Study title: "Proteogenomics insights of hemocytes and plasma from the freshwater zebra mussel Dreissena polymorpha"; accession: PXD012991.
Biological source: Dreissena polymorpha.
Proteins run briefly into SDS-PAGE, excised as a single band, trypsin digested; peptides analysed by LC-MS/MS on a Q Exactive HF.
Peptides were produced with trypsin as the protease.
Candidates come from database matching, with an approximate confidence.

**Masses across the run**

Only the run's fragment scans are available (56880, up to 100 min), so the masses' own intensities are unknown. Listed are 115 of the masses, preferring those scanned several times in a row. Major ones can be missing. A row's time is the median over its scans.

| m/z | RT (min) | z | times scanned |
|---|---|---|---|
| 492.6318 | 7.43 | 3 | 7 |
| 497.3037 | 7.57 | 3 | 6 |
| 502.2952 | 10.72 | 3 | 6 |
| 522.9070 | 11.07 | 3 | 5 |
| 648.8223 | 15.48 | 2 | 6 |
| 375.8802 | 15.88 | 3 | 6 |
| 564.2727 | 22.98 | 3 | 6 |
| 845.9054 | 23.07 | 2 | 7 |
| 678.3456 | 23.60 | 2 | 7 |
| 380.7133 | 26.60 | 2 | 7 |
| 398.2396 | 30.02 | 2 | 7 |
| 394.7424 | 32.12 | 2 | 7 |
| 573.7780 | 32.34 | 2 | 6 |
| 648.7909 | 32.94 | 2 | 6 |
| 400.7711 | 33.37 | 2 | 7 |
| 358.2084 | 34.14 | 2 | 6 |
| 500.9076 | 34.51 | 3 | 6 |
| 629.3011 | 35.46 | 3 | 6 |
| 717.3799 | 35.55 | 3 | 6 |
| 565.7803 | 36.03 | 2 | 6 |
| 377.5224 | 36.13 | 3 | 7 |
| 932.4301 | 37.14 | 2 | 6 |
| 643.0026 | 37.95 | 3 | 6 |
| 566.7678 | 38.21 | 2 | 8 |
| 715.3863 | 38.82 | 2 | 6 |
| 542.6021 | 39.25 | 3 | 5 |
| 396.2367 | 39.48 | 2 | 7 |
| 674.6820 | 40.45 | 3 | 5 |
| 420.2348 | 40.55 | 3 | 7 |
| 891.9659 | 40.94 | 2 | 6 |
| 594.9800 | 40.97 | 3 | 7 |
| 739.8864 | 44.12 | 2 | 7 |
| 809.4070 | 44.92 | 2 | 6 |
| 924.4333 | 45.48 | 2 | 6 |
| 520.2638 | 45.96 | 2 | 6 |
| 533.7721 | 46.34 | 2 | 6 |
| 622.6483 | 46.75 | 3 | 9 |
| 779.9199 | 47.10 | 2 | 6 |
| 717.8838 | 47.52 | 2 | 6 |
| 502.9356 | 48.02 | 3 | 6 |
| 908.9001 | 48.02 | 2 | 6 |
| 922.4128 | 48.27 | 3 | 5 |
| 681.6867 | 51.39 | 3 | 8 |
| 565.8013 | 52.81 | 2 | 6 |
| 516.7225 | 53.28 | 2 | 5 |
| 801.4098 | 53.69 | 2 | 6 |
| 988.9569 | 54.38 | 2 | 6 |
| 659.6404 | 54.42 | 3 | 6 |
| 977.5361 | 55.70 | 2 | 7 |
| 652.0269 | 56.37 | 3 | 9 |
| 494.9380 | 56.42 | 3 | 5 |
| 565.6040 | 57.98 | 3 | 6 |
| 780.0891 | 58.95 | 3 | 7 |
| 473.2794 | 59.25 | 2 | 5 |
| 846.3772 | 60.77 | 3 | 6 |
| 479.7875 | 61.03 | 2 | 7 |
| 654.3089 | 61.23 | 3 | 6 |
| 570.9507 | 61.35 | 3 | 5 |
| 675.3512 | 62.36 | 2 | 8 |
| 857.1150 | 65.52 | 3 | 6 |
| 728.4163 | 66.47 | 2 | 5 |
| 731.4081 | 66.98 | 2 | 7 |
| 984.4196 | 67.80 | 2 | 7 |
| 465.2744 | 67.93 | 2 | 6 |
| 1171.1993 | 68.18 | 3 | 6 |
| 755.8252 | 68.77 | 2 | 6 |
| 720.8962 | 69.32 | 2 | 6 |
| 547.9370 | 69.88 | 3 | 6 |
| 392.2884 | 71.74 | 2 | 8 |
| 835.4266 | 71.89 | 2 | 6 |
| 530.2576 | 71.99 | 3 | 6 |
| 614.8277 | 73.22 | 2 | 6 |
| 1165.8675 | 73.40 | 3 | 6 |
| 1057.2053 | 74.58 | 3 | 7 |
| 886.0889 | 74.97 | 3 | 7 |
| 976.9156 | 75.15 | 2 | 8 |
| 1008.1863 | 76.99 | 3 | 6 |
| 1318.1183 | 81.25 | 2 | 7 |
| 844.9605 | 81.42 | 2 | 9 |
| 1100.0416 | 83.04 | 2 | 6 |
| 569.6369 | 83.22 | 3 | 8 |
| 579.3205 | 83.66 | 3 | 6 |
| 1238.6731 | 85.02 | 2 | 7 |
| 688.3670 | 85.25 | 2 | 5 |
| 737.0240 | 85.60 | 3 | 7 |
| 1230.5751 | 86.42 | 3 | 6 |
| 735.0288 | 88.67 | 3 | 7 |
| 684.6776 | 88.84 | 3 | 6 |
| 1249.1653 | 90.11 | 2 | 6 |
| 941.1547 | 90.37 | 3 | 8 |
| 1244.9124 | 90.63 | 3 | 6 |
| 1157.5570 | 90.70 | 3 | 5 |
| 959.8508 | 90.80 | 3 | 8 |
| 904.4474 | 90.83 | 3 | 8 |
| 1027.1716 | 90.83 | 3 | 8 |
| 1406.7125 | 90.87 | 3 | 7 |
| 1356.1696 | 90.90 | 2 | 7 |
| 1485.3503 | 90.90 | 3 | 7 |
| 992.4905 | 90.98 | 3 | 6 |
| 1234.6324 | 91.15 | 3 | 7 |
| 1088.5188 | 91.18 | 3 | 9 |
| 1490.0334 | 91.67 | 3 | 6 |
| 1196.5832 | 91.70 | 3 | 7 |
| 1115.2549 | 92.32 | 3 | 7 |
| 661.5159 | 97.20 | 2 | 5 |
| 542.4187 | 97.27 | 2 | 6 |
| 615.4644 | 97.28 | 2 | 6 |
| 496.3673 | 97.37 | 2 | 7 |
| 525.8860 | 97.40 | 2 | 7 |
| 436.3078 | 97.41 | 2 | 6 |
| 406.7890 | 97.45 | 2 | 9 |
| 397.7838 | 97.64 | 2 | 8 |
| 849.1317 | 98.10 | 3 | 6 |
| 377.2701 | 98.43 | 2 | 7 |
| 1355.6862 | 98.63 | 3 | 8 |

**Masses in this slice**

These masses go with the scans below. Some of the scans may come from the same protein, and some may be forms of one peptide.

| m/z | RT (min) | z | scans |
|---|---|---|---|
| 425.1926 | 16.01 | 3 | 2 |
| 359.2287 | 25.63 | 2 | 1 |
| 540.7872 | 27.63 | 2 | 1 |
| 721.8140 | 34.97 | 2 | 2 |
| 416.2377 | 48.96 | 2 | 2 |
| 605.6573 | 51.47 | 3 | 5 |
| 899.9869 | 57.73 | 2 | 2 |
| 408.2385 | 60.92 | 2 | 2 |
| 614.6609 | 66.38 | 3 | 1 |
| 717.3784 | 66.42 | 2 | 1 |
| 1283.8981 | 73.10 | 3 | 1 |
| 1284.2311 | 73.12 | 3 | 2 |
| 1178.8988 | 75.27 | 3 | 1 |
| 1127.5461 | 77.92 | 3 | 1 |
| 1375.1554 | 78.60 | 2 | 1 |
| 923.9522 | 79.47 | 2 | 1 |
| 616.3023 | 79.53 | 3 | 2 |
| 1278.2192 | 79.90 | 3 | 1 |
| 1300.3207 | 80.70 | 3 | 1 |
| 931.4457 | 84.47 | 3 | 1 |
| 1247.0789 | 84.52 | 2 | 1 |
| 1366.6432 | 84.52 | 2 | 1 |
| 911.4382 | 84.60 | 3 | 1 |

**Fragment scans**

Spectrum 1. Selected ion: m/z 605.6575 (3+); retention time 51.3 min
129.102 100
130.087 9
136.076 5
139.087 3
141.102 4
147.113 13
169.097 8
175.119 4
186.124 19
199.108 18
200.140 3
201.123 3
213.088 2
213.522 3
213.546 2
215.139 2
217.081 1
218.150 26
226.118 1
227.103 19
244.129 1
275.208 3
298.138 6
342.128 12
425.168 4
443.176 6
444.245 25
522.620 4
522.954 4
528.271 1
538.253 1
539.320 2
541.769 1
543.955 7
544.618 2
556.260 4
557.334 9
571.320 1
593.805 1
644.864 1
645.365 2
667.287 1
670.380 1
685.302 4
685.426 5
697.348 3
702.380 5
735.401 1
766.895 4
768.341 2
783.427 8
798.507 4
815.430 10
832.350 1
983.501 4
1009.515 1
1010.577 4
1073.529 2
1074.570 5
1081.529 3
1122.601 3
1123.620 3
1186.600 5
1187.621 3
Fragment annotation:
147.113,y1 +K
218.150,y2 +A
444.245,y4 +PE
557.334,y5 +L
685.426,y6 +K
798.507,y7 +L
644.864,y11^2
702.380,y12^2 +D
766.895,y13^2 +E
815.430,y14^2 +P
543.955,y14^3
186.124,b2 +GK
129.102,y1-H2O
130.087,y1-NH3
200.140,y2-H2O
201.123,y2-NH3
539.320,y5-H2O
670.380,y12-CH4SO^2
783.427,y14-CH4SO^2
169.097,b2-NH3
298.138,int(PEA)
342.128,int(PED)
443.176,int(PEDT)
556.260,int(PEDTL)
685.302,int(PEDTLE)
645.365,y11^2 iso1
Call: GKPEDTLEM[Oxidation]LKLPEAK
Confidence in the match: 0.99

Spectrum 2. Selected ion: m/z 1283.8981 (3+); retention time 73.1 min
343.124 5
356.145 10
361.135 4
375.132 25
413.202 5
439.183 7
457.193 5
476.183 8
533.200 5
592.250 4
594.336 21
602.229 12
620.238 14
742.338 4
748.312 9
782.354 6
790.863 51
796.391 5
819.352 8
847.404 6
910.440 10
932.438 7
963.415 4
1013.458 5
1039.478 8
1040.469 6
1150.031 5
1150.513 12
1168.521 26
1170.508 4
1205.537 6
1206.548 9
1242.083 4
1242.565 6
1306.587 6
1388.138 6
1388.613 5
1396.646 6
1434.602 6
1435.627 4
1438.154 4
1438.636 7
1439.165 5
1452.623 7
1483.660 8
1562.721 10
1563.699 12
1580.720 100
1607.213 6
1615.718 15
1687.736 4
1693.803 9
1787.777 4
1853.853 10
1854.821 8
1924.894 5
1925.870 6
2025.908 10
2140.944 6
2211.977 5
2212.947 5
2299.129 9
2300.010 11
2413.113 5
Fragment annotation:
594.336,y4
796.391,y6 +SD
910.440,y7 +N
1039.478,y8 +E
1168.521,y9 +E
1396.646,y11 +LD
1483.660,y12 +S
742.338,y12^2
1580.720,y13 +P
790.863,y13^2
1693.803,y14 +I
847.404,y14^2
1853.853,y15 +C[Carbamidomethyl]
1924.894,y16 +A
2025.908,y17 +T
1013.458,y17^2
2140.944,y18 +D
2211.977,y19 +A
1150.031,y20^2 +S
1206.548,y21^2 +L
1242.083,y22^2 +A
1438.154,y25^2 +TYQ
1615.718,y28^2 +PEE
1687.736,y30^2 +GS
375.132,b3 +C[Carbamidomethyl]VD
476.183,b4 +T
533.200,b5 +G
620.238,b6 +S
1150.513,y9-H2O
1562.721,y13-H2O
1563.699,y13-NH3
782.354,y13-NH3^2
1607.213,y28-NH3^2
602.229,b6-H2O
356.145,int(PEE)
361.135,int(DTGS)
413.202,int(PSLD)
457.193,int(PEET)
748.312,int(PEETYQ)
Call: C[Carbamidomethyl]VDTGSPEETYQALSADTAC[Carbamidomethyl]IPSLDEENSDRYQK
Confidence in the match: 0.99

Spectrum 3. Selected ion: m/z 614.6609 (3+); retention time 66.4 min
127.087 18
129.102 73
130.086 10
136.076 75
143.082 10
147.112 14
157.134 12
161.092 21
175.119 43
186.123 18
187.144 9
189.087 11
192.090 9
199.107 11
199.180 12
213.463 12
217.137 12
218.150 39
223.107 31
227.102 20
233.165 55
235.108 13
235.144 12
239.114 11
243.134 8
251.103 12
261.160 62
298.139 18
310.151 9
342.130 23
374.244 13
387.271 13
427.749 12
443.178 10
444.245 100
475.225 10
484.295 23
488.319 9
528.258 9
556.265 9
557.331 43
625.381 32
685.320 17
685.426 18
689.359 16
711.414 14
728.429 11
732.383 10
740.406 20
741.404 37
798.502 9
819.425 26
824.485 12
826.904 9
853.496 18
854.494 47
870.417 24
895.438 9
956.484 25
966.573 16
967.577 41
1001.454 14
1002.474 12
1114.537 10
Compared with scan 1, this peptide measures about 27.01 Da heavier. The peaks in common include that scan's b2, y1, y2, y4 and y5.
Fragment annotation:
147.112,y1 +K
218.150,y2 +A
444.245,y4 +PE
557.331,y5 +L
728.429,y6 +K[Carbamyl]
186.123,b2 +GK
870.417,b8
1001.454,b9 +M
1114.537,b10 +L
129.102,y1-H2O
130.086,y1-NH3
711.414,y6-NH3
824.485,y7-NH3
298.139,int(PEA)
342.130,int(PED)
443.178,int(PEDT)
Call: GKPEDTLEMLK[Carbamyl]LPEAK
Confidence in the match: 0.90

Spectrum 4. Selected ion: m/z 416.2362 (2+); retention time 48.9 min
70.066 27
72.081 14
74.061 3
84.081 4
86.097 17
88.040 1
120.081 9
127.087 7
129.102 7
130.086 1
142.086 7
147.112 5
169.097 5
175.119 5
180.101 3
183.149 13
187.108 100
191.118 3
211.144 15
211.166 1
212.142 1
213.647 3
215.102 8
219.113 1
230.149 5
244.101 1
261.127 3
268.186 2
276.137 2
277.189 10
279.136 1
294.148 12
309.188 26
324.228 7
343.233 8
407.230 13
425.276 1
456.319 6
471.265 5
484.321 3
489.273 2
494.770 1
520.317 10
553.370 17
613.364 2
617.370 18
Fragment annotation:
147.112,y1 +K
294.148,y2 +M[Oxidation]
407.230,y3 +L
520.317,y4 +L
617.370,y5 +P
309.188,y5^2
215.102,b2 +DV
129.102,y1-H2O
130.086,y1-NH3
230.149,y2-CH4SO
276.137,y2-H2O
343.233,y3-CH4SO
456.319,y4-CH4SO
553.370,y5-CH4SO
277.189,y5-CH4SO^2
88.040,a1
187.108,a2
183.149,int(PL-CO)
211.144,int(PL)
261.127,int(LM[Oxidation])
324.228,int(PLL)
471.265,int(PLLM[Oxidation])
70.066,P immonium
72.081,V immonium
84.081,K-NH3 immonium
86.097,L/I immonium
Call: DVPLLM[Oxidation]K
Confidence in the match: 0.98

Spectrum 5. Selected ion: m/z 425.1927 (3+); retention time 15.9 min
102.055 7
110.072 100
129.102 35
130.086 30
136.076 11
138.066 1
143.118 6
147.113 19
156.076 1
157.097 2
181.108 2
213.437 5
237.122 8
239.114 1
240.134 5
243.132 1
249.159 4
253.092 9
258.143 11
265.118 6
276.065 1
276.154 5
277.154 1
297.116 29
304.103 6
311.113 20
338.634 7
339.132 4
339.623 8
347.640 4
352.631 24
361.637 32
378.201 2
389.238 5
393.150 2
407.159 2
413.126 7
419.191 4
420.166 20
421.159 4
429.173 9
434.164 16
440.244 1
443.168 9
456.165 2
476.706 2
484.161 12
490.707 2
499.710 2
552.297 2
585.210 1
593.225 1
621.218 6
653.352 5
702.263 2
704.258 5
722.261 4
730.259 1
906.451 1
Fragment annotation:
147.113,y1 +K
276.154,y2 +E
389.238,y3 +L
552.297,y4 +Y
653.352,y5 +T
253.092,b2 +HD
413.126,b3 +C[Carbamidomethyl]
484.161,b4 +A
621.218,b5 +H
311.113,b5^2
722.261,b6 +T
361.637,b6^2
443.168,b7^2 +Y
499.710,b8^2 +L
129.102,y1-H2O
130.086,y1-NH3
258.143,y2-H2O
704.258,b6-H2O
352.631,b6-H2O^2
434.164,b7-H2O^2
490.707,b8-H2O^2
456.165,a4
593.225,a5
419.191,p-H2O^3
237.122,int(TY-CO)
239.114,int(HT)
243.132,int(LE)
249.159,int(YL-CO)
265.118,int(TY)
276.065,int(DC[Carbamidomethyl])
277.154,int(YL)
378.201,int(TYL)
102.055,E immonium
110.072,H immonium
136.076,Y immonium
Call: HDC[Carbamidomethyl]AHTYLEK
Confidence in the match: 0.99

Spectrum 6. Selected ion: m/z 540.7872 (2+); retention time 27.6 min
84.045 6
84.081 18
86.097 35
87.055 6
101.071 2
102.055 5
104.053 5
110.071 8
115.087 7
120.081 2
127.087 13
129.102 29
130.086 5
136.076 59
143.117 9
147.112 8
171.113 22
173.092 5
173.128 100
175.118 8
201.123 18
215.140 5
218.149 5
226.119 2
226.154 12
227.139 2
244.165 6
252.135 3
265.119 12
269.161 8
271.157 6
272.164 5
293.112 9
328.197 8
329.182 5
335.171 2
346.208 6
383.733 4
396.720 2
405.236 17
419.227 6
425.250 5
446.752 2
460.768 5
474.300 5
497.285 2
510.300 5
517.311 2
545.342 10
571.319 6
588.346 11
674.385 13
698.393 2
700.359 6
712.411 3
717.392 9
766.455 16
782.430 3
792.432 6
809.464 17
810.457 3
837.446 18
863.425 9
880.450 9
Fragment annotation:
147.112,y1 +K
218.149,y2 +A
346.208,y3 +Q
474.300,y4 +K
545.342,y5 +A
674.385,y6 +E
837.446,y7 +Y
419.227,y7^2
863.425,b7
129.102,y1-H2O
130.086,y1-NH3
201.123,y2-NH3
328.197,y3-H2O
329.182,y3-NH3
226.119,b2-H2O
84.045,E-H2O immonium
84.081,K-NH3 immonium
86.097,L/I immonium
101.071,Q immonium
102.055,E immonium
136.076,Y immonium
Call: [Carbamyl]-SLYEAKQAK
Confidence in the match: 0.45
Close rivals: SLYEAK[Carbamyl]QAK, 0.40

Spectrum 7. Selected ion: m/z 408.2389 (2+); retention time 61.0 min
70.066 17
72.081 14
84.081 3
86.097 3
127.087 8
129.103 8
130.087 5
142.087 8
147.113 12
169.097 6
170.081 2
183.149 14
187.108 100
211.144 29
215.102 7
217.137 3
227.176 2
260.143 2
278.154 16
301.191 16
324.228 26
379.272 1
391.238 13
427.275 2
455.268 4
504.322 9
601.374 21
Against scan 4, the neutral mass is about 15.99 Da lighter. The peaks in common include scan 4's b2 and y1. Moved by the same mass, divided by the ion's charge: that scan's y2 to 278.154, y3 to 391.238, y4 to 504.322, y5 to 601.374, y5^2 to 301.191.
Fragment annotation:
147.113,y1 +K
278.154,y2 +M
391.238,y3 +L
504.322,y4 +L
601.374,y5 +P
301.191,y5^2
215.102,b2 +DV
129.103,y1-H2O
130.087,y1-NH3
260.143,y2-H2O
187.108,a2
183.149,int(PL-CO)
211.144,int(PL)
227.176,int(LL)
324.228,int(PLL)
455.268,int(PLLM)
70.066,P immonium
72.081,V immonium
84.081,K-NH3 immonium
86.097,L/I immonium
Call: DVPLLMK
Confidence in the match: 0.99

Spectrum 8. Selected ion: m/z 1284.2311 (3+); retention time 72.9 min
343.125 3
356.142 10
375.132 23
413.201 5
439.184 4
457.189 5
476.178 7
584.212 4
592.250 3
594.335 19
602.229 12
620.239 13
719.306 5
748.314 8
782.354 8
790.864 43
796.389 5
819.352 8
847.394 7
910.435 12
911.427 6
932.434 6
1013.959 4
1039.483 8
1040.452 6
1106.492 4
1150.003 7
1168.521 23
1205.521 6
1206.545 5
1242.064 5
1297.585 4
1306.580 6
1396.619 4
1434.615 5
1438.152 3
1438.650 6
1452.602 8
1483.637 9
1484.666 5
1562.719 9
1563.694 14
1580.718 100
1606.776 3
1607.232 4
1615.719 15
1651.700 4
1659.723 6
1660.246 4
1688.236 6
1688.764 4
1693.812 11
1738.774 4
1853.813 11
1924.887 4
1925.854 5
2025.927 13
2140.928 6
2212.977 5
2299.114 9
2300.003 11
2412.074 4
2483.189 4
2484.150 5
Fragment annotation:
594.335,y4
796.389,y6 +SD
910.435,y7 +N
1039.483,y8 +E
1168.521,y9 +E
1396.619,y11 +LD
1483.637,y12 +S
1580.718,y13 +P
790.864,y13^2
1693.812,y14 +I
847.394,y14^2
1853.813,y15 +C[Carbamidomethyl]
1924.887,y16 +A
2025.927,y17 +T
2140.928,y18 +D
1106.492,y19^2 +A
1150.003,y20^2 +S
2412.074,y21 +L
1206.545,y21^2
1242.064,y22^2 +A
1438.152,y25^2 +TYQ
1615.719,y28^2 +PEE
375.132,b3 +C[Carbamidomethyl]VD
476.178,b4 +T
620.239,b6 +GS
1562.719,y13-H2O
1563.694,y13-NH3
782.354,y13-NH3^2
1297.585,y23-NH3^2
1607.232,y28-NH3^2
602.229,b6-H2O
356.142,int(PEE)
413.201,int(PSLD)
457.189,int(PEET)
748.314,int(PEETYQ)
1438.650,y25^2 iso1
Call: C[Carbamidomethyl]VDTGSPEETYQALSADTAC[Carbamidomethyl]IPSLDEENSDRYQK via the M+1 peak
Confidence in the match: 0.65
Close rivals: C[Carbamidomethyl]VDTGSPEETYQ[Deamidated]ALSADTAC[Carbamidomethyl]IPSLDEENSDRYQK, 0.25

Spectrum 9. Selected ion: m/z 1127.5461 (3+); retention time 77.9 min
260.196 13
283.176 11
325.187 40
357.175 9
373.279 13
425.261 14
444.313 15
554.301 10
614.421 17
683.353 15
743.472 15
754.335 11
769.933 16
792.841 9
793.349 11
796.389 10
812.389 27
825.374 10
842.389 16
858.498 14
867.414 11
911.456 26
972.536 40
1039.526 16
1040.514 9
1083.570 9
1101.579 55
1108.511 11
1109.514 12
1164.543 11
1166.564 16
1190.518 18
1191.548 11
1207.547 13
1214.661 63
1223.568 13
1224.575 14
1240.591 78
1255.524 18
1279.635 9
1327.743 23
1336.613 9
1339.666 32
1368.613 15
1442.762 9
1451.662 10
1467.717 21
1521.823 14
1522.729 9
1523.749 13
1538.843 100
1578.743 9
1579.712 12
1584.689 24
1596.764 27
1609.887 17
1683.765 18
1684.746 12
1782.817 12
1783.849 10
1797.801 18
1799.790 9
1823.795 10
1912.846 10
Fragment annotation:
425.261,y3 +HLR
554.301,y4 +E
683.353,y5 +E
812.389,y6 +E
911.456,y7 +V
1039.526,y8 +Q
1240.591,y10 +NS
1339.666,y11 +V
1467.717,y12 +Q
1596.764,y13 +E
1255.524,b11
1368.613,b12 +I
1584.689,b14 +TD
792.841,b14^2
1683.765,b15 +V
842.389,b15^2
1782.817,b16 +V
1109.514,y9-NH3
1223.568,y10-NH3
1578.743,y13-H2O
1579.712,y13-NH3
1451.662,b13-H2O
357.175,int(VEQ)
793.349,b14^2 iso1
1224.575,y10-NH3 iso1
Call: GEEC[Carbamidomethyl]ELLTHADITDVVEQVNSQVEEEHLR via the M+2 peak
Confidence in the match: 0.90

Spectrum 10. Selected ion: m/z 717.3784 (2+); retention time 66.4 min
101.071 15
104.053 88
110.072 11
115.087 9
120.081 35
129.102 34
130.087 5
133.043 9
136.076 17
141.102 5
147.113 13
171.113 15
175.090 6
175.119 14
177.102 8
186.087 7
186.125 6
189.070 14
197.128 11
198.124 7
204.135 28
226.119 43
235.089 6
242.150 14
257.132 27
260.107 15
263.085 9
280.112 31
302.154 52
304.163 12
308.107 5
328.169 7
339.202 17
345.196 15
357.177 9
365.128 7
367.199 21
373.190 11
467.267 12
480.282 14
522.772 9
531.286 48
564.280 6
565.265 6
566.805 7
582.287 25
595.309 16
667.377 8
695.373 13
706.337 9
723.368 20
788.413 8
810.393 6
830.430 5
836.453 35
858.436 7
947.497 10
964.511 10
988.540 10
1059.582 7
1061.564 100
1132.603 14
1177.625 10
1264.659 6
Fragment annotation:
147.113,y1 +K
204.135,y2 +G
367.199,y3 +Y
480.282,y4 +L
595.309,y5 +D
723.368,y6 +Q
836.453,y7 +I
964.511,y8 +Q
1061.564,y9 +P
531.286,y9^2
1132.603,y10 +A
566.805,y10^2
171.113,b2 +LG
302.154,b3 +M
373.190,b4 +A
129.102,y1-H2O
130.087,y1-NH3
186.125,y2-H2O
706.337,y6-NH3
522.772,y9-NH3^2
345.196,a4
189.070,int(GM)
198.124,int(PQ-CO)
226.119,int(PQ)
242.150,int(QI)
260.107,int(GMA)
339.202,int(PQI)
357.177,int(IQD)
582.287,int(PQIQD)
695.373,int(PQIQDL)
101.071,Q immonium
104.053,M immonium
136.076,Y immonium
Call: LGMAPQIQDLYGK
Confidence in the match: 0.99

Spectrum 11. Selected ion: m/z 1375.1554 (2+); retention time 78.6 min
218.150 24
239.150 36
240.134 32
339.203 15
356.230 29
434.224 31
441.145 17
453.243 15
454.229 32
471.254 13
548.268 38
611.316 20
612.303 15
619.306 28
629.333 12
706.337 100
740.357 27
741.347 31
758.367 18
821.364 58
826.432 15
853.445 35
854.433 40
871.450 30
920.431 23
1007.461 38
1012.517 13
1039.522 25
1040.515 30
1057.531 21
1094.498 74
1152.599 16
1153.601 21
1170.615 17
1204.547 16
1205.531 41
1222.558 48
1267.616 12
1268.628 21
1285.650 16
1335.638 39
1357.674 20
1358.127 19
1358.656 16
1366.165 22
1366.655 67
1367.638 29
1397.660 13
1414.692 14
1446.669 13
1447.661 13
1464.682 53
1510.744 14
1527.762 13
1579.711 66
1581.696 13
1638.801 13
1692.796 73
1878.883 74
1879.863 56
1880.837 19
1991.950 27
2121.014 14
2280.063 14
Fragment annotation:
218.150,y2 +AK
434.224,y4 +SE
548.268,y5 +N
619.306,y6 +A
706.337,y7 +S
821.364,y8 +D
920.431,y9 +V
1007.461,y10 +S
1094.498,y11 +S
1222.558,y12 +Q
1335.638,y13 +I
1464.682,y14 +E
1579.711,y15 +D
1692.796,y16 +L
1878.883,y17 +W
1991.950,y18 +L
2121.014,y19 +E
356.230,b3 +QKV
471.254,b4 +D
629.333,b6 +SA
758.367,b7 +E
871.450,b8 +L
1057.531,b9 +W
1170.615,b10 +L
1285.650,b11 +D
1414.692,b12 +E
1527.762,b13 +I
1204.547,y12-H2O
1205.531,y12-NH3
1446.669,y14-H2O
1447.661,y14-NH3
239.150,b2-H2O
240.134,b2-NH3
339.203,b3-NH3
453.243,b4-H2O
454.229,b4-NH3
611.316,b6-H2O
612.303,b6-NH3
740.357,b7-H2O
741.347,b7-NH3
853.445,b8-H2O
854.433,b8-NH3
1039.522,b9-H2O
1040.515,b9-NH3
1152.599,b10-H2O
1153.601,b10-NH3
1268.628,b11-NH3
1397.660,b12-NH3
1510.744,b13-NH3
1638.801,b14-NH3
1366.165,p-H2O^2
1366.655,p-NH3^2
Call: QKVDSAELWLDEIQSSVDSANSEAK
Confidence in the match: 0.90

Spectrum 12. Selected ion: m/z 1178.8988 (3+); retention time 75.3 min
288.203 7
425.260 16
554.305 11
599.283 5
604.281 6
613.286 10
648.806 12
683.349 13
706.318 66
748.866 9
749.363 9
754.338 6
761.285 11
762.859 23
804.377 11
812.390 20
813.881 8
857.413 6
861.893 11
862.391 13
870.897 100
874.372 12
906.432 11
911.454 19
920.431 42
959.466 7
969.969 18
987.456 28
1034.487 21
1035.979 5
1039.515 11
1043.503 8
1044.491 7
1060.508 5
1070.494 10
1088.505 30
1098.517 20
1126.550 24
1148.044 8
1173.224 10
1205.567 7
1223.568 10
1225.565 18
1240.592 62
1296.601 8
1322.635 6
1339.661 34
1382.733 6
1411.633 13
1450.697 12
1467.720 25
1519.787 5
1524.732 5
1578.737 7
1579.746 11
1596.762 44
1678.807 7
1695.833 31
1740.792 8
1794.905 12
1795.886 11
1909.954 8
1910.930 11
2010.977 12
Fragment annotation:
288.203,y2 +LR
425.260,y3 +H
554.305,y4 +E
683.349,y5 +E
812.390,y6 +E
911.454,y7 +V
1039.515,y8 +Q
1126.550,y9 +S
1240.592,y10 +N
1339.661,y11 +V
1467.720,y12 +Q
1596.762,y13 +E
1695.833,y14 +V
1794.905,y15 +V
2010.977,y17 +TD
761.285,b6
874.372,b7 +L
987.456,b8 +L
1088.505,b9 +T
1225.565,b10 +H
613.286,b10^2
1296.601,b11 +A
648.806,b11^2
1411.633,b12 +D
706.318,b12^2
762.859,b13^2 +I
1740.792,b15 +TD
870.897,b15^2
920.431,b16^2 +V
969.969,b17^2 +V
1034.487,b18^2 +E
1098.517,b19^2 +Q
1148.044,b20^2 +V
1223.568,y10-NH3
1322.635,y11-NH3
1450.697,y12-NH3
1579.746,y13-NH3
1678.807,y14-NH3
1070.494,b9-H2O
604.281,b10-H2O^2
804.377,b14-H2O^2
861.893,b15-H2O^2
862.391,b15-NH3^2
959.466,a8
1060.508,a9
1173.224,p-NH3^3
Call: RGEEC[Carbamidomethyl]ELLTHADITDVVEQVNSQVEEEHLR
Confidence in the match: 0.99

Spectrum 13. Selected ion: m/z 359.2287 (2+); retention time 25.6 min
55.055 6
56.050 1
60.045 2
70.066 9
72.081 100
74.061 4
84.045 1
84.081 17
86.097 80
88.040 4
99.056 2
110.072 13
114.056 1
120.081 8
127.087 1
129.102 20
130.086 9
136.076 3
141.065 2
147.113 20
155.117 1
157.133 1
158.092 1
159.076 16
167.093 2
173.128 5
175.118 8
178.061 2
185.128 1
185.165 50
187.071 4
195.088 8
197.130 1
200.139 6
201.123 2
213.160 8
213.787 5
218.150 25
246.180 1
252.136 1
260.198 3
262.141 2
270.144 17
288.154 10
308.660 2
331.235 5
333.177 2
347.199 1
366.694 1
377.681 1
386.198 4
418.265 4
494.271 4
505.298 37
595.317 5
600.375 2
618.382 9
Fragment annotation:
147.113,y1 +K
218.150,y2 +A
331.235,y3 +I
418.265,y4 +S
505.298,y5 +S
618.382,y6 +L
213.160,b2 +VL
129.102,y1-H2O
130.086,y1-NH3
200.139,y2-H2O
201.123,y2-NH3
600.375,y6-H2O
185.165,a2
157.133,int(IA-CO)
185.128,int(IA)
270.144,int(LSS-H2O)
288.154,int(LSS)
60.045,S immonium
72.081,V immonium
84.081,K-NH3 immonium
86.097,L/I immonium
Call: VLSSIAK
Confidence in the match: 0.98

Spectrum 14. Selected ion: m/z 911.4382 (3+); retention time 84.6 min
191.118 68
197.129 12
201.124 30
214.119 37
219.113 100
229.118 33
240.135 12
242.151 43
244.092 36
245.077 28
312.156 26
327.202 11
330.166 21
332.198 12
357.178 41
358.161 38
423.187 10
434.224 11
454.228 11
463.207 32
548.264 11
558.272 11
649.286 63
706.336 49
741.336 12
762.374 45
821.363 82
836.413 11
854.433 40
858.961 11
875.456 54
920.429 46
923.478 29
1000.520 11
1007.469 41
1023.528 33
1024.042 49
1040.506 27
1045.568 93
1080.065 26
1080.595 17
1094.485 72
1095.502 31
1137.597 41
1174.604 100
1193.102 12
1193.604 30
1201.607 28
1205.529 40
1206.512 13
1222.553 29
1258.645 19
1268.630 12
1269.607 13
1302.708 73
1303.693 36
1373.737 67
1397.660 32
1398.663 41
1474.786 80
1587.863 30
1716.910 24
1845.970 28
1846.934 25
Against scan 11, this peptide measures about 17.00 Da lighter. Recurring here: that scan's y4, y5, y7, y8, y9, y10, y11 and y12. Shifted by that mass: scan 11's b8 to 854.433, b9 to 1040.506, b11 to 1268.630, b12 to 1397.660.
Fragment annotation:
434.224,y4
548.264,y5 +N
706.336,y7 +SA
821.363,y8 +D
920.429,y9 +V
1007.469,y10 +S
1094.485,y11 +S
1222.553,y12 +Q
240.135,b2 +[Gln->pyro-Glu]-QK
454.228,b4 +VD
741.336,b7 +SAE
854.433,b8 +L
1040.506,b9 +W
1268.630,b11 +LD
1397.660,b12 +E
201.124,y2-NH3
330.166,y3-NH3
1205.529,y12-NH3
836.413,b8-H2O
358.161,int(LDE)
1398.663,b12 iso1
Call: [Gln->pyro-Glu]-QKVDSAELWLDEIQSSVDSANSEAK
Confidence in the match: 0.99
Probably mixed in: FAIQDITVEELTAKEGLLLWC[Carbamidomethyl]QR/3 at m/z 911.81, with b2 219.113, b3 332.198, y3 463.207, y4 649.286, y5 762.374, y6 875.456, y9 1174.604, y11 1373.737, y12 1474.786, y13 1587.863, y14 1716.910

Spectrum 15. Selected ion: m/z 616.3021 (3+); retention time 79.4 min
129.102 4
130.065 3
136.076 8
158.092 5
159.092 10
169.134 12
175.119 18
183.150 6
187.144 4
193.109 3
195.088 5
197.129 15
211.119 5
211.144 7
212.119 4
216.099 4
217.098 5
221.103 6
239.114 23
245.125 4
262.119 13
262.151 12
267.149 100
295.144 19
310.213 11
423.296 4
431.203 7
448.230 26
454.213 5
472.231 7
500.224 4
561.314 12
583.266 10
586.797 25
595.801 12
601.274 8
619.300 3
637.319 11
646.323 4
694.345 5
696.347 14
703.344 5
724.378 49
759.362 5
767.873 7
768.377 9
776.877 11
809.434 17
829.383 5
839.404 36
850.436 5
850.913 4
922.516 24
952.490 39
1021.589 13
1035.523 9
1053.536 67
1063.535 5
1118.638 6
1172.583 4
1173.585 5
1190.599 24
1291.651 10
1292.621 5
Fragment annotation:
175.119,y1 +R
262.151,y2 +S
448.230,y3 +W
561.314,y4 +L
724.378,y5 +Y
839.404,y6 +D
952.490,y7 +I
1053.536,y8 +T
1190.599,y9 +H
595.801,y9^2
1291.651,y10 +T
646.323,y10^2
703.344,y11^2 +N
776.877,y12^2 +F
295.144,b2 +FF
158.092,y1-NH3
245.125,y2-NH3
431.203,y3-NH3
1035.523,y8-H2O
1172.583,y9-H2O
586.797,y9-H2O^2
637.319,y10-H2O^2
694.345,y11-H2O^2
767.873,y12-H2O^2
267.149,a2
211.119,int(TH-CO)
216.099,int(NT)
221.103,int(TH-H2O)
239.114,int(TH)
262.119,int(FN)
500.224,int(FNTH)
136.076,Y immonium
159.092,W immonium
768.377,y12-H2O^2 iso1
1173.585,y9-H2O iso1
Call: FFFNTHTIDYLWSR
Confidence in the match: 0.99

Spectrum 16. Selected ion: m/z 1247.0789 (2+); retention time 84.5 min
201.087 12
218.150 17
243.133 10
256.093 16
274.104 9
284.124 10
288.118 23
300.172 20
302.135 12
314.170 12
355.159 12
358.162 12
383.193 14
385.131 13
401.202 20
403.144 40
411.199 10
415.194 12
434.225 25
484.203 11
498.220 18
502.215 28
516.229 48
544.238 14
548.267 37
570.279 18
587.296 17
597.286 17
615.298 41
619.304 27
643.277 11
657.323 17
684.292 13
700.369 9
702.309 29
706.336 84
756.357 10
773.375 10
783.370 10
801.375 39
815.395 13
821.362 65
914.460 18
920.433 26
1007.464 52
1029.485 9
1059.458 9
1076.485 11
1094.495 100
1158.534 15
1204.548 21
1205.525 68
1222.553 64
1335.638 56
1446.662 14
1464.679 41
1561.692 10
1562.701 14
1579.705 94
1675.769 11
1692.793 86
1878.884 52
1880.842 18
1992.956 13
Relative to scan 11, this peptide measures about 256.15 Da lighter. Recurring here: that scan's y10, y11, y12, y13, y14, y15, y16 and y17. Shifted by that mass: that scan's b7 to 502.215 (b5 here), b8 to 615.298 (b6 here), b9 to 801.375 (b7 here), b10 to 914.460 (b8 here), b11 to 1029.485 (b9 here).
Fragment annotation:
218.150,y2 +AK
434.225,y4 +SE
548.267,y5 +N
619.304,y6 +A
706.336,y7 +S
821.362,y8 +D
920.433,y9 +V
1007.464,y10 +S
1094.495,y11 +S
1222.553,y12 +Q
1335.638,y13 +I
1464.679,y14 +E
1579.705,y15 +D
1692.793,y16 +L
1878.884,y17 +W
302.135,b3 +VDS
502.215,b5 +AE
615.298,b6 +L
801.375,b7 +W
914.460,b8 +L
1029.485,b9 +D
1158.534,b10 +E
1076.485,y11-H2O
1204.548,y12-H2O
1205.525,y12-NH3
1446.662,y14-H2O
1561.692,y15-H2O
1675.769,y16-NH3
284.124,b3-H2O
355.159,b4-H2O
484.203,b5-H2O
597.286,b6-H2O
783.370,b7-H2O
201.087,int(AE)
243.133,int(EL)
256.093,int(DSA-H2O)
274.104,int(DSA)
288.118,int(SAE)
300.172,int(LW)
314.170,int(AEL)
358.162,int(LDE)
401.202,int(SAEL)
403.144,int(DSAE)
544.238,int(WLDE)
1562.701,y15-H2O iso1
Call: VDSAELWLDEIQSSVDSANSEAK
Confidence in the match: 0.90

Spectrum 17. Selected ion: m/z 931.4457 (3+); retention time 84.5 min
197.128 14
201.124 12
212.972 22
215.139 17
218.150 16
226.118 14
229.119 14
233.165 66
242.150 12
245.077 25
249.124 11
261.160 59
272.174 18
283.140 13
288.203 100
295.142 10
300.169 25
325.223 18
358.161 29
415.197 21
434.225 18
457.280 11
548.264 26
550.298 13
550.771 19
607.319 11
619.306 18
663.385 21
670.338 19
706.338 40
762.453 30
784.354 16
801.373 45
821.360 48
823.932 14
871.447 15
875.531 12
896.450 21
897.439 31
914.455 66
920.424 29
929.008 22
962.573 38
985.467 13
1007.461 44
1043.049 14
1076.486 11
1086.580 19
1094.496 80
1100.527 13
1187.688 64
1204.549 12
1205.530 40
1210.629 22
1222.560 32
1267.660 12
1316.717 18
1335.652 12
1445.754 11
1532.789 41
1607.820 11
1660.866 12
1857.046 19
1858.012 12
Compared with scan 11, this peptide measures about 43.02 Da heavier. Recurring here: that scan's y6, y7, y8, y9, y10, y11, y12 and y13. Shifted by that mass: that scan's b7 to 801.373, b8 to 914.455, b9 to 1100.527.
Fragment annotation:
218.150,y2 +AK
434.225,y4 +SE
548.264,y5 +N
619.306,y6 +A
706.338,y7 +S
821.360,y8 +D
920.424,y9 +V
1007.461,y10 +S
1094.496,y11 +S
1222.560,y12 +Q
1335.652,y13 +I
300.169,b2 +QK[Carbamyl]
801.373,b7
914.455,b8 +L
1100.527,b9 +W
550.771,b9^2
607.319,b10^2 +L
201.124,y2-NH3
1076.486,y11-H2O
1204.549,y12-H2O
1205.530,y12-NH3
283.140,b2-NH3
249.124,b4-NH3^2
784.354,b7-NH3
896.450,b8-H2O
897.439,b8-NH3
272.174,a2
229.119,int(LD)
242.150,int(IQ)
245.077,int(DE)
358.161,int(LDE)
415.197,int(WLD)
Call: QK[Carbamyl]VDSAELWLDEIQSSVDSANSEAK
Confidence in the match: 0.70
Close rivals: [Carbamyl]-QKVDSAELWLDEIQSSVDSANSEAK, 0.20

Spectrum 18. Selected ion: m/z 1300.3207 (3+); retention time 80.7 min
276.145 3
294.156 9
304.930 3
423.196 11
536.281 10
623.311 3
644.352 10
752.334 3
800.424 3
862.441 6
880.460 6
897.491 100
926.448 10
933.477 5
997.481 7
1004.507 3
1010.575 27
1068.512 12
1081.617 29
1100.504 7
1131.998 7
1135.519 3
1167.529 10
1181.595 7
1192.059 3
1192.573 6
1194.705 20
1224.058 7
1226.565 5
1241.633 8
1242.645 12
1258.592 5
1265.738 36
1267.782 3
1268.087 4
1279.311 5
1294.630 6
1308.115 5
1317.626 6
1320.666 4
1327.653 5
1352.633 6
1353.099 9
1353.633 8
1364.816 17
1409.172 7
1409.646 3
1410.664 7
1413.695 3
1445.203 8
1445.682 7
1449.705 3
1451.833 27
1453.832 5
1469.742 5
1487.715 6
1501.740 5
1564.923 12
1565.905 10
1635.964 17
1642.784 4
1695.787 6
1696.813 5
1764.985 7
Fragment annotation: no assignments
Call: no reliable match

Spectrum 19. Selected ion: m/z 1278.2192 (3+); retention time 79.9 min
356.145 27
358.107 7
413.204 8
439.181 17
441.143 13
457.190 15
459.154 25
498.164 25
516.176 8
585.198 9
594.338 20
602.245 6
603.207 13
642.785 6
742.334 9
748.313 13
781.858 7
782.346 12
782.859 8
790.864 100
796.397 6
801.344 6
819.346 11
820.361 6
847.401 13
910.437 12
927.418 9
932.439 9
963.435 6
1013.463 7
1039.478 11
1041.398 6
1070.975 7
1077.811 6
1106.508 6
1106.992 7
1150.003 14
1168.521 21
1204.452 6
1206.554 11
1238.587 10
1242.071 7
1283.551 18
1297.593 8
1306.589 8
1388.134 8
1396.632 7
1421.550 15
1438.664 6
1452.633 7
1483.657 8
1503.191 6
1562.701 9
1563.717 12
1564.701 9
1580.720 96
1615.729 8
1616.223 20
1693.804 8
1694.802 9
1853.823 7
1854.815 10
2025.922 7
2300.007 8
Relative to scan 2, this peptide measures about 17.04 Da lighter. Recurring here: that scan's y14, y14^2, y15, y17, y17^2, y21^2, y22^2 and y28^2. Moved by the same mass: that scan's b4 to 459.154, b5 to 516.176, b6 to 603.207.
Fragment annotation:
594.338,y4
796.397,y6 +SD
910.437,y7 +N
1039.478,y8 +E
1168.521,y9 +E
1283.551,y10 +D
1396.632,y11 +L
1483.657,y12 +S
742.334,y12^2
1580.720,y13 +P
790.864,y13^2
1693.804,y14 +I
847.401,y14^2
1853.823,y15 +C[Carbamidomethyl]
927.418,y15^2
2025.922,y17 +TA
1013.463,y17^2
1070.975,y18^2 +D
1150.003,y20^2 +SA
1206.554,y21^2 +L
1242.071,y22^2 +A
1615.729,y28^2
358.107,b3 +C[Pyro-carbamidomethyl]VD
459.154,b4 +T
516.176,b5 +G
603.207,b6 +S
1421.550,b13
1562.701,y13-H2O
781.858,y13-H2O^2
782.346,y13-NH3^2
1297.593,y23-NH3^2
441.143,b4-H2O
498.164,b5-H2O
585.198,b6-H2O
1204.452,b11-H2O
356.145,int(PEE)
413.204,int(PSLD)
457.190,int(PEET)
748.313,int(PEETYQ)
1563.717,y13-H2O iso1
1616.223,y28^2 iso1
1694.802,y14 iso1
1854.815,y15 iso1
Call: C[Pyro-carbamidomethyl]VDTGSPEETYQALSADTAC[Carbamidomethyl]IPSLDEENSDRYQK
Confidence in the match: 0.70

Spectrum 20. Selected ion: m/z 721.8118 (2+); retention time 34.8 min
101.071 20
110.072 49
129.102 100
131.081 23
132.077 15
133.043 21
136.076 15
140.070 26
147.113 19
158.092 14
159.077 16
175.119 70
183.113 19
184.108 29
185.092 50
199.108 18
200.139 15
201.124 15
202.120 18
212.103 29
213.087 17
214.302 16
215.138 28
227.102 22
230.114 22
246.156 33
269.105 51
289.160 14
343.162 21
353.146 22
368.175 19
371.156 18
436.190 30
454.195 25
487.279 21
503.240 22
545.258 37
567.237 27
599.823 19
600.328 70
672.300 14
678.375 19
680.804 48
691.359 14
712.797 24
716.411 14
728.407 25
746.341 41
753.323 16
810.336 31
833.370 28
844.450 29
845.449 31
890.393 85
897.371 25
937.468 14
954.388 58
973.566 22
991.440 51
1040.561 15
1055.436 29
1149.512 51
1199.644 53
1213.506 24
Fragment annotation:
175.119,y1 +R
289.160,y2 +N
436.190,y3 +M[Oxidation]
567.237,y4 +M
753.323,y5 +W
810.336,y6 +G
897.371,y7 +S
954.388,y8 +G
1055.436,y9 +T
1213.506,y11 +GT
230.114,b2 +QT
158.092,y1-NH3
503.240,y4-CH4SO
746.341,y6-CH4SO
833.370,y7-CH4SO
890.393,y8-CH4SO
991.440,y9-CH4SO
1149.512,y11-CH4SO
212.103,b2-H2O
213.087,b2-NH3
371.156,b4-NH3
672.300,b8-H2O
101.071,a1
202.120,a2
712.797,p-H2O^2
Call: QTGTTGSGWMM[Oxidation]NR
Confidence in the match: 0.75
Close rivals: QTGTTGSGWM[Oxidation]MNR, 0.25

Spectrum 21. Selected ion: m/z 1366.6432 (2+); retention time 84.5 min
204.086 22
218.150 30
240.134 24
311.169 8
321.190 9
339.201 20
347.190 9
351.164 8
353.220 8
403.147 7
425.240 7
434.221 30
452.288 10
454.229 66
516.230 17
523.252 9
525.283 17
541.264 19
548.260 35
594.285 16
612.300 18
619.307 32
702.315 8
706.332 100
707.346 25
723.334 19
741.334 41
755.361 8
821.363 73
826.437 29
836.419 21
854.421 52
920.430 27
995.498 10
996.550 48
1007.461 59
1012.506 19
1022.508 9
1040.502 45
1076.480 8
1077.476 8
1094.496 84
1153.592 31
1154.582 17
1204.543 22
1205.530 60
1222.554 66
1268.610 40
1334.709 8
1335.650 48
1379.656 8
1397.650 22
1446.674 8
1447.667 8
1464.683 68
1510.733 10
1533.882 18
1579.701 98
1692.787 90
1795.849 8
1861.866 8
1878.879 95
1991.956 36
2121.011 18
The same neutral mass as scan 14, in a different charge state and at about the same time. The peaks in common include that scan's y4, y5, y7, y8, y9, y10, y11 and y12.
Fragment annotation:
218.150,y2 +AK
347.190,y3 +E
434.221,y4 +S
548.260,y5 +N
619.307,y6 +A
706.332,y7 +S
821.363,y8 +D
920.430,y9 +V
1007.461,y10 +S
1094.496,y11 +S
1222.554,y12 +Q
1335.650,y13 +I
1464.683,y14 +E
1579.701,y15 +D
1692.787,y16 +L
1878.879,y17 +W
1991.956,y18 +L
2121.011,y19 +E
240.134,b2 +[Gln->pyro-Glu]-QK
339.201,b3 +V
454.229,b4 +D
541.264,b5 +S
612.300,b6 +A
741.334,b7 +E
854.421,b8 +L
1040.502,b9 +W
1153.592,b10 +L
1268.610,b11 +D
1397.650,b12 +E
1510.733,b13 +I
1076.480,y11-H2O
1077.476,y11-NH3
1204.543,y12-H2O
1205.530,y12-NH3
1446.674,y14-H2O
1447.667,y14-NH3
1861.866,y17-NH3
321.190,b3-H2O
523.252,b5-H2O
594.285,b6-H2O
723.334,b7-H2O
836.419,b8-H2O
1022.508,b9-H2O
1379.656,b12-H2O
1795.849,b16-NH3
1012.506,a9
403.147,int(DSAE)
Call: [Gln->pyro-Glu]-QKVDSAELWLDEIQSSVDSANSEAK
Confidence in the match: 0.99

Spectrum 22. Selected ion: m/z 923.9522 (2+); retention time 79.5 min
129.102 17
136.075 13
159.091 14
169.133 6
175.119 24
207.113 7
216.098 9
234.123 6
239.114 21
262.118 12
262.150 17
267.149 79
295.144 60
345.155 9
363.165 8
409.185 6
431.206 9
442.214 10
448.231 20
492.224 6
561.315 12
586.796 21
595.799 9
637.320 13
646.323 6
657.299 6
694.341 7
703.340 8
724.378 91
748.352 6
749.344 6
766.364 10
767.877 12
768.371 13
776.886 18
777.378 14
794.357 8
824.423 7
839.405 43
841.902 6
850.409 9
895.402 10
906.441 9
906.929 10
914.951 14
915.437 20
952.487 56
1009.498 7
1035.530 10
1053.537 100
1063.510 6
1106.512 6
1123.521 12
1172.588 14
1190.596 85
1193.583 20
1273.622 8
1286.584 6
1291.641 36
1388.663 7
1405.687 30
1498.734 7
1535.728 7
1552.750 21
Same neutral mass as scan 15, at another charge and at about the same time. Recurring here: scan 15's y7, y8, y9, y9^2, y10, y10^2, y11^2 and y12^2.
Fragment annotation:
175.119,y1 +R
262.150,y2 +S
448.231,y3 +W
561.315,y4 +L
724.378,y5 +Y
839.405,y6 +D
952.487,y7 +I
1053.537,y8 +T
1190.596,y9 +H
595.799,y9^2
1291.641,y10 +T
646.323,y10^2
1405.687,y11 +N
703.340,y11^2
1552.750,y12 +F
776.886,y12^2
850.409,y13^2 +F
295.144,b2 +FF
442.214,b3 +F
657.299,b5 +NT
794.357,b6 +H
895.402,b7 +T
1123.521,b9 +ID
1286.584,b10 +Y
431.206,y3-NH3
1035.530,y8-H2O
1172.588,y9-H2O
586.796,y9-H2O^2
1273.622,y10-H2O
637.320,y10-H2O^2
1388.663,y11-NH3
694.341,y11-H2O^2
1535.728,y12-NH3
767.877,y12-H2O^2
768.371,y12-NH3^2
841.902,y13-NH3^2
267.149,a2
766.364,a6
914.951,p-H2O^2
915.437,p-NH3^2
216.098,int(NT)
234.123,int(FN-CO)
239.114,int(TH)
262.118,int(FN)
345.155,int(FNT-H2O)
363.165,int(FNT)
409.185,int(FFN)
136.075,Y immonium
159.091,W immonium
Call: FFFNTHTIDYLWSR
Confidence in the match: 0.99

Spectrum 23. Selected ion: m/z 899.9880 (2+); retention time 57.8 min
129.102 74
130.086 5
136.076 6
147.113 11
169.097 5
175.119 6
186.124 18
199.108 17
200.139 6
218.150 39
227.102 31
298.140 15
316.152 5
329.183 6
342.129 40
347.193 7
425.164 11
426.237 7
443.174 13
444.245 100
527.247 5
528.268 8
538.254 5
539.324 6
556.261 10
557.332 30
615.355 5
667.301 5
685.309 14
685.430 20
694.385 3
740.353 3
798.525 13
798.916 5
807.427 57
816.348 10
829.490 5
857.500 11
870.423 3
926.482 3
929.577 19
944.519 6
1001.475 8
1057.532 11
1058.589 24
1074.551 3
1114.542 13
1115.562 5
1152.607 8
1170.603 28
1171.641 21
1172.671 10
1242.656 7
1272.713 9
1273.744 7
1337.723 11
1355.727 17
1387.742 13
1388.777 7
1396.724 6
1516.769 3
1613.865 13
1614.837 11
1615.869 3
Compared with scan 1, this peptide measures about 15.99 Da lighter. Recurring here: that scan's b2, y1, y2, y4, y5 and y6. Shifted by that mass, divided by the ion's charge: scan 1's y12^2 to 694.385, y14^2 to 807.427.
Fragment annotation:
147.113,y1 +K
218.150,y2 +A
347.193,y3 +E
444.245,y4 +P
557.332,y5 +L
685.430,y6 +K
1058.589,y9 +EML
1272.713,y11 +TL
1387.742,y12 +D
694.385,y12^2
1516.769,y13 +E
1613.865,y14 +P
807.427,y14^2
186.124,b2 +GK
527.247,b5 +PED
870.423,b8 +TLE
1001.475,b9 +M
1114.542,b10 +L
1242.656,b11 +K
1355.727,b12 +L
129.102,y1-H2O
130.086,y1-NH3
200.139,y2-H2O
329.183,y3-H2O
426.237,y4-H2O
539.324,y5-H2O
798.916,y14-NH3^2
169.097,b2-NH3
1337.723,b12-H2O
199.108,int(PE-CO)
227.102,int(PE)
298.140,int(PEA)
342.129,int(PED)
556.261,int(PEDTL)
685.309,int(PEDTLE)
Call: GKPEDTLEMLKLPEAK
Confidence in the match: 0.99

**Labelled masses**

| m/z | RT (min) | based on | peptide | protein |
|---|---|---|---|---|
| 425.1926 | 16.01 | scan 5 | HDC[Carbamidomethyl]AHTYLEK | Ras GTPase-activating-like protein IQGAP1 (A0A9D4K591) |
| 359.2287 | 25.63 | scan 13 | VLSSIAK | Ras GTPase-activating-like protein IQGAP1 (A0A9D4K591) |
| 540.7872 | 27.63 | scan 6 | [Carbamyl]-SLYEAKQAK (site uncertain) | Ras GTPase-activating-like protein IQGAP1 (A0A9D4K591) |
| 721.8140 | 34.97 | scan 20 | QTGTTGSGWMM[Oxidation]NR (site uncertain) | Ras GTPase-activating-like protein IQGAP1 (A0A9D4K591) |
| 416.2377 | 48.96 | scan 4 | DVPLLM[Oxidation]K | Ras GTPase-activating-like protein IQGAP1 (A0A9D4K591) |
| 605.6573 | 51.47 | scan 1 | GKPEDTLEM[Oxidation]LKLPEAK | Ras GTPase-activating-like protein IQGAP1 (A0A9D4K591) |
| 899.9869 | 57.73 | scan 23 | GKPEDTLEMLKLPEAK | Ras GTPase-activating-like protein IQGAP1 (A0A9D4K591) |
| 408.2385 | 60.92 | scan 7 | DVPLLMK | Ras GTPase-activating-like protein IQGAP1 (A0A9D4K591) |
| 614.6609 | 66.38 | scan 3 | GKPEDTLEMLK[Carbamyl]LPEAK | Ras GTPase-activating-like protein IQGAP1 (A0A9D4K591) |
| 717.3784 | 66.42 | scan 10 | LGMAPQIQDLYGK | Ras GTPase-activating-like protein IQGAP1 (A0A9D4K591) |
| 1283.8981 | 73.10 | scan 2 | C[Carbamidomethyl]VDTGSPEETYQALSADTAC[Carbamidomethyl]IPSLDEENSDRYQK | Ras GTPase-activating-like protein IQGAP1 (A0A9D4K591) |
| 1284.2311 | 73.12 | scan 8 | C[Carbamidomethyl]VDTGSPEETYQALSADTAC[Carbamidomethyl]IPSLDEENSDRYQK via the M+1 peak (uncertain) | Ras GTPase-activating-like protein IQGAP1 (A0A9D4K591) |
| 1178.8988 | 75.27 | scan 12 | RGEEC[Carbamidomethyl]ELLTHADITDVVEQVNSQVEEEHLR | Ras GTPase-activating-like protein IQGAP1 (A0A9D4K591) |
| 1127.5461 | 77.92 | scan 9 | GEEC[Carbamidomethyl]ELLTHADITDVVEQVNSQVEEEHLR via the M+2 peak | Ras GTPase-activating-like protein IQGAP1 (A0A9D4K591) |
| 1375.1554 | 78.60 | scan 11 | QKVDSAELWLDEIQSSVDSANSEAK | Ras GTPase-activating-like protein IQGAP1 (A0A9D4K591) |
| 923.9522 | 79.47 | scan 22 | FFFNTHTIDYLWSR | Ras GTPase-activating-like protein IQGAP1 (A0A9D4K591) |
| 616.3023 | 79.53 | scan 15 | FFFNTHTIDYLWSR | Ras GTPase-activating-like protein IQGAP1 (A0A9D4K591) |
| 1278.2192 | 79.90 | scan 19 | C[Pyro-carbamidomethyl]VDTGSPEETYQALSADTAC[Carbamidomethyl]IPSLDEENSDRYQK (uncertain) | Ras GTPase-activating-like protein IQGAP1 (A0A9D4K591), if the peptide is right |
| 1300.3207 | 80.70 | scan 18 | unknown | - |
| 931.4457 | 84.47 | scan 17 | QK[Carbamyl]VDSAELWLDEIQSSVDSANSEAK (site uncertain) | Ras GTPase-activating-like protein IQGAP1 (A0A9D4K591) |
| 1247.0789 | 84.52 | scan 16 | VDSAELWLDEIQSSVDSANSEAK | Ras GTPase-activating-like protein IQGAP1 (A0A9D4K591) |
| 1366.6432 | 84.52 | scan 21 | [Gln->pyro-Glu]-QKVDSAELWLDEIQSSVDSANSEAK | Ras GTPase-activating-like protein IQGAP1 (A0A9D4K591) |
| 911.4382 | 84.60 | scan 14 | [Gln->pyro-Glu]-QKVDSAELWLDEIQSSVDSANSEAK | Ras GTPase-activating-like protein IQGAP1 (A0A9D4K591) |

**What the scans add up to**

- Scans 1, 2, 3, 4, 5, 6, 7, 8, 9, 10, 11, 12, 13, 14, 15, 16, 17, 20, 21, 22 and 23: 13 peptides of Ras GTPase-activating-like protein IQGAP1 (DPMN_106592, A0A9D4K591). These scans cover residues 280-292, 379-387, 526-532, 578-584, 588-621, 631-660, 674-689, 716-740, 780-789, 799-811 and 818-831 of its 1609 residues. Scan 19 may belong here too.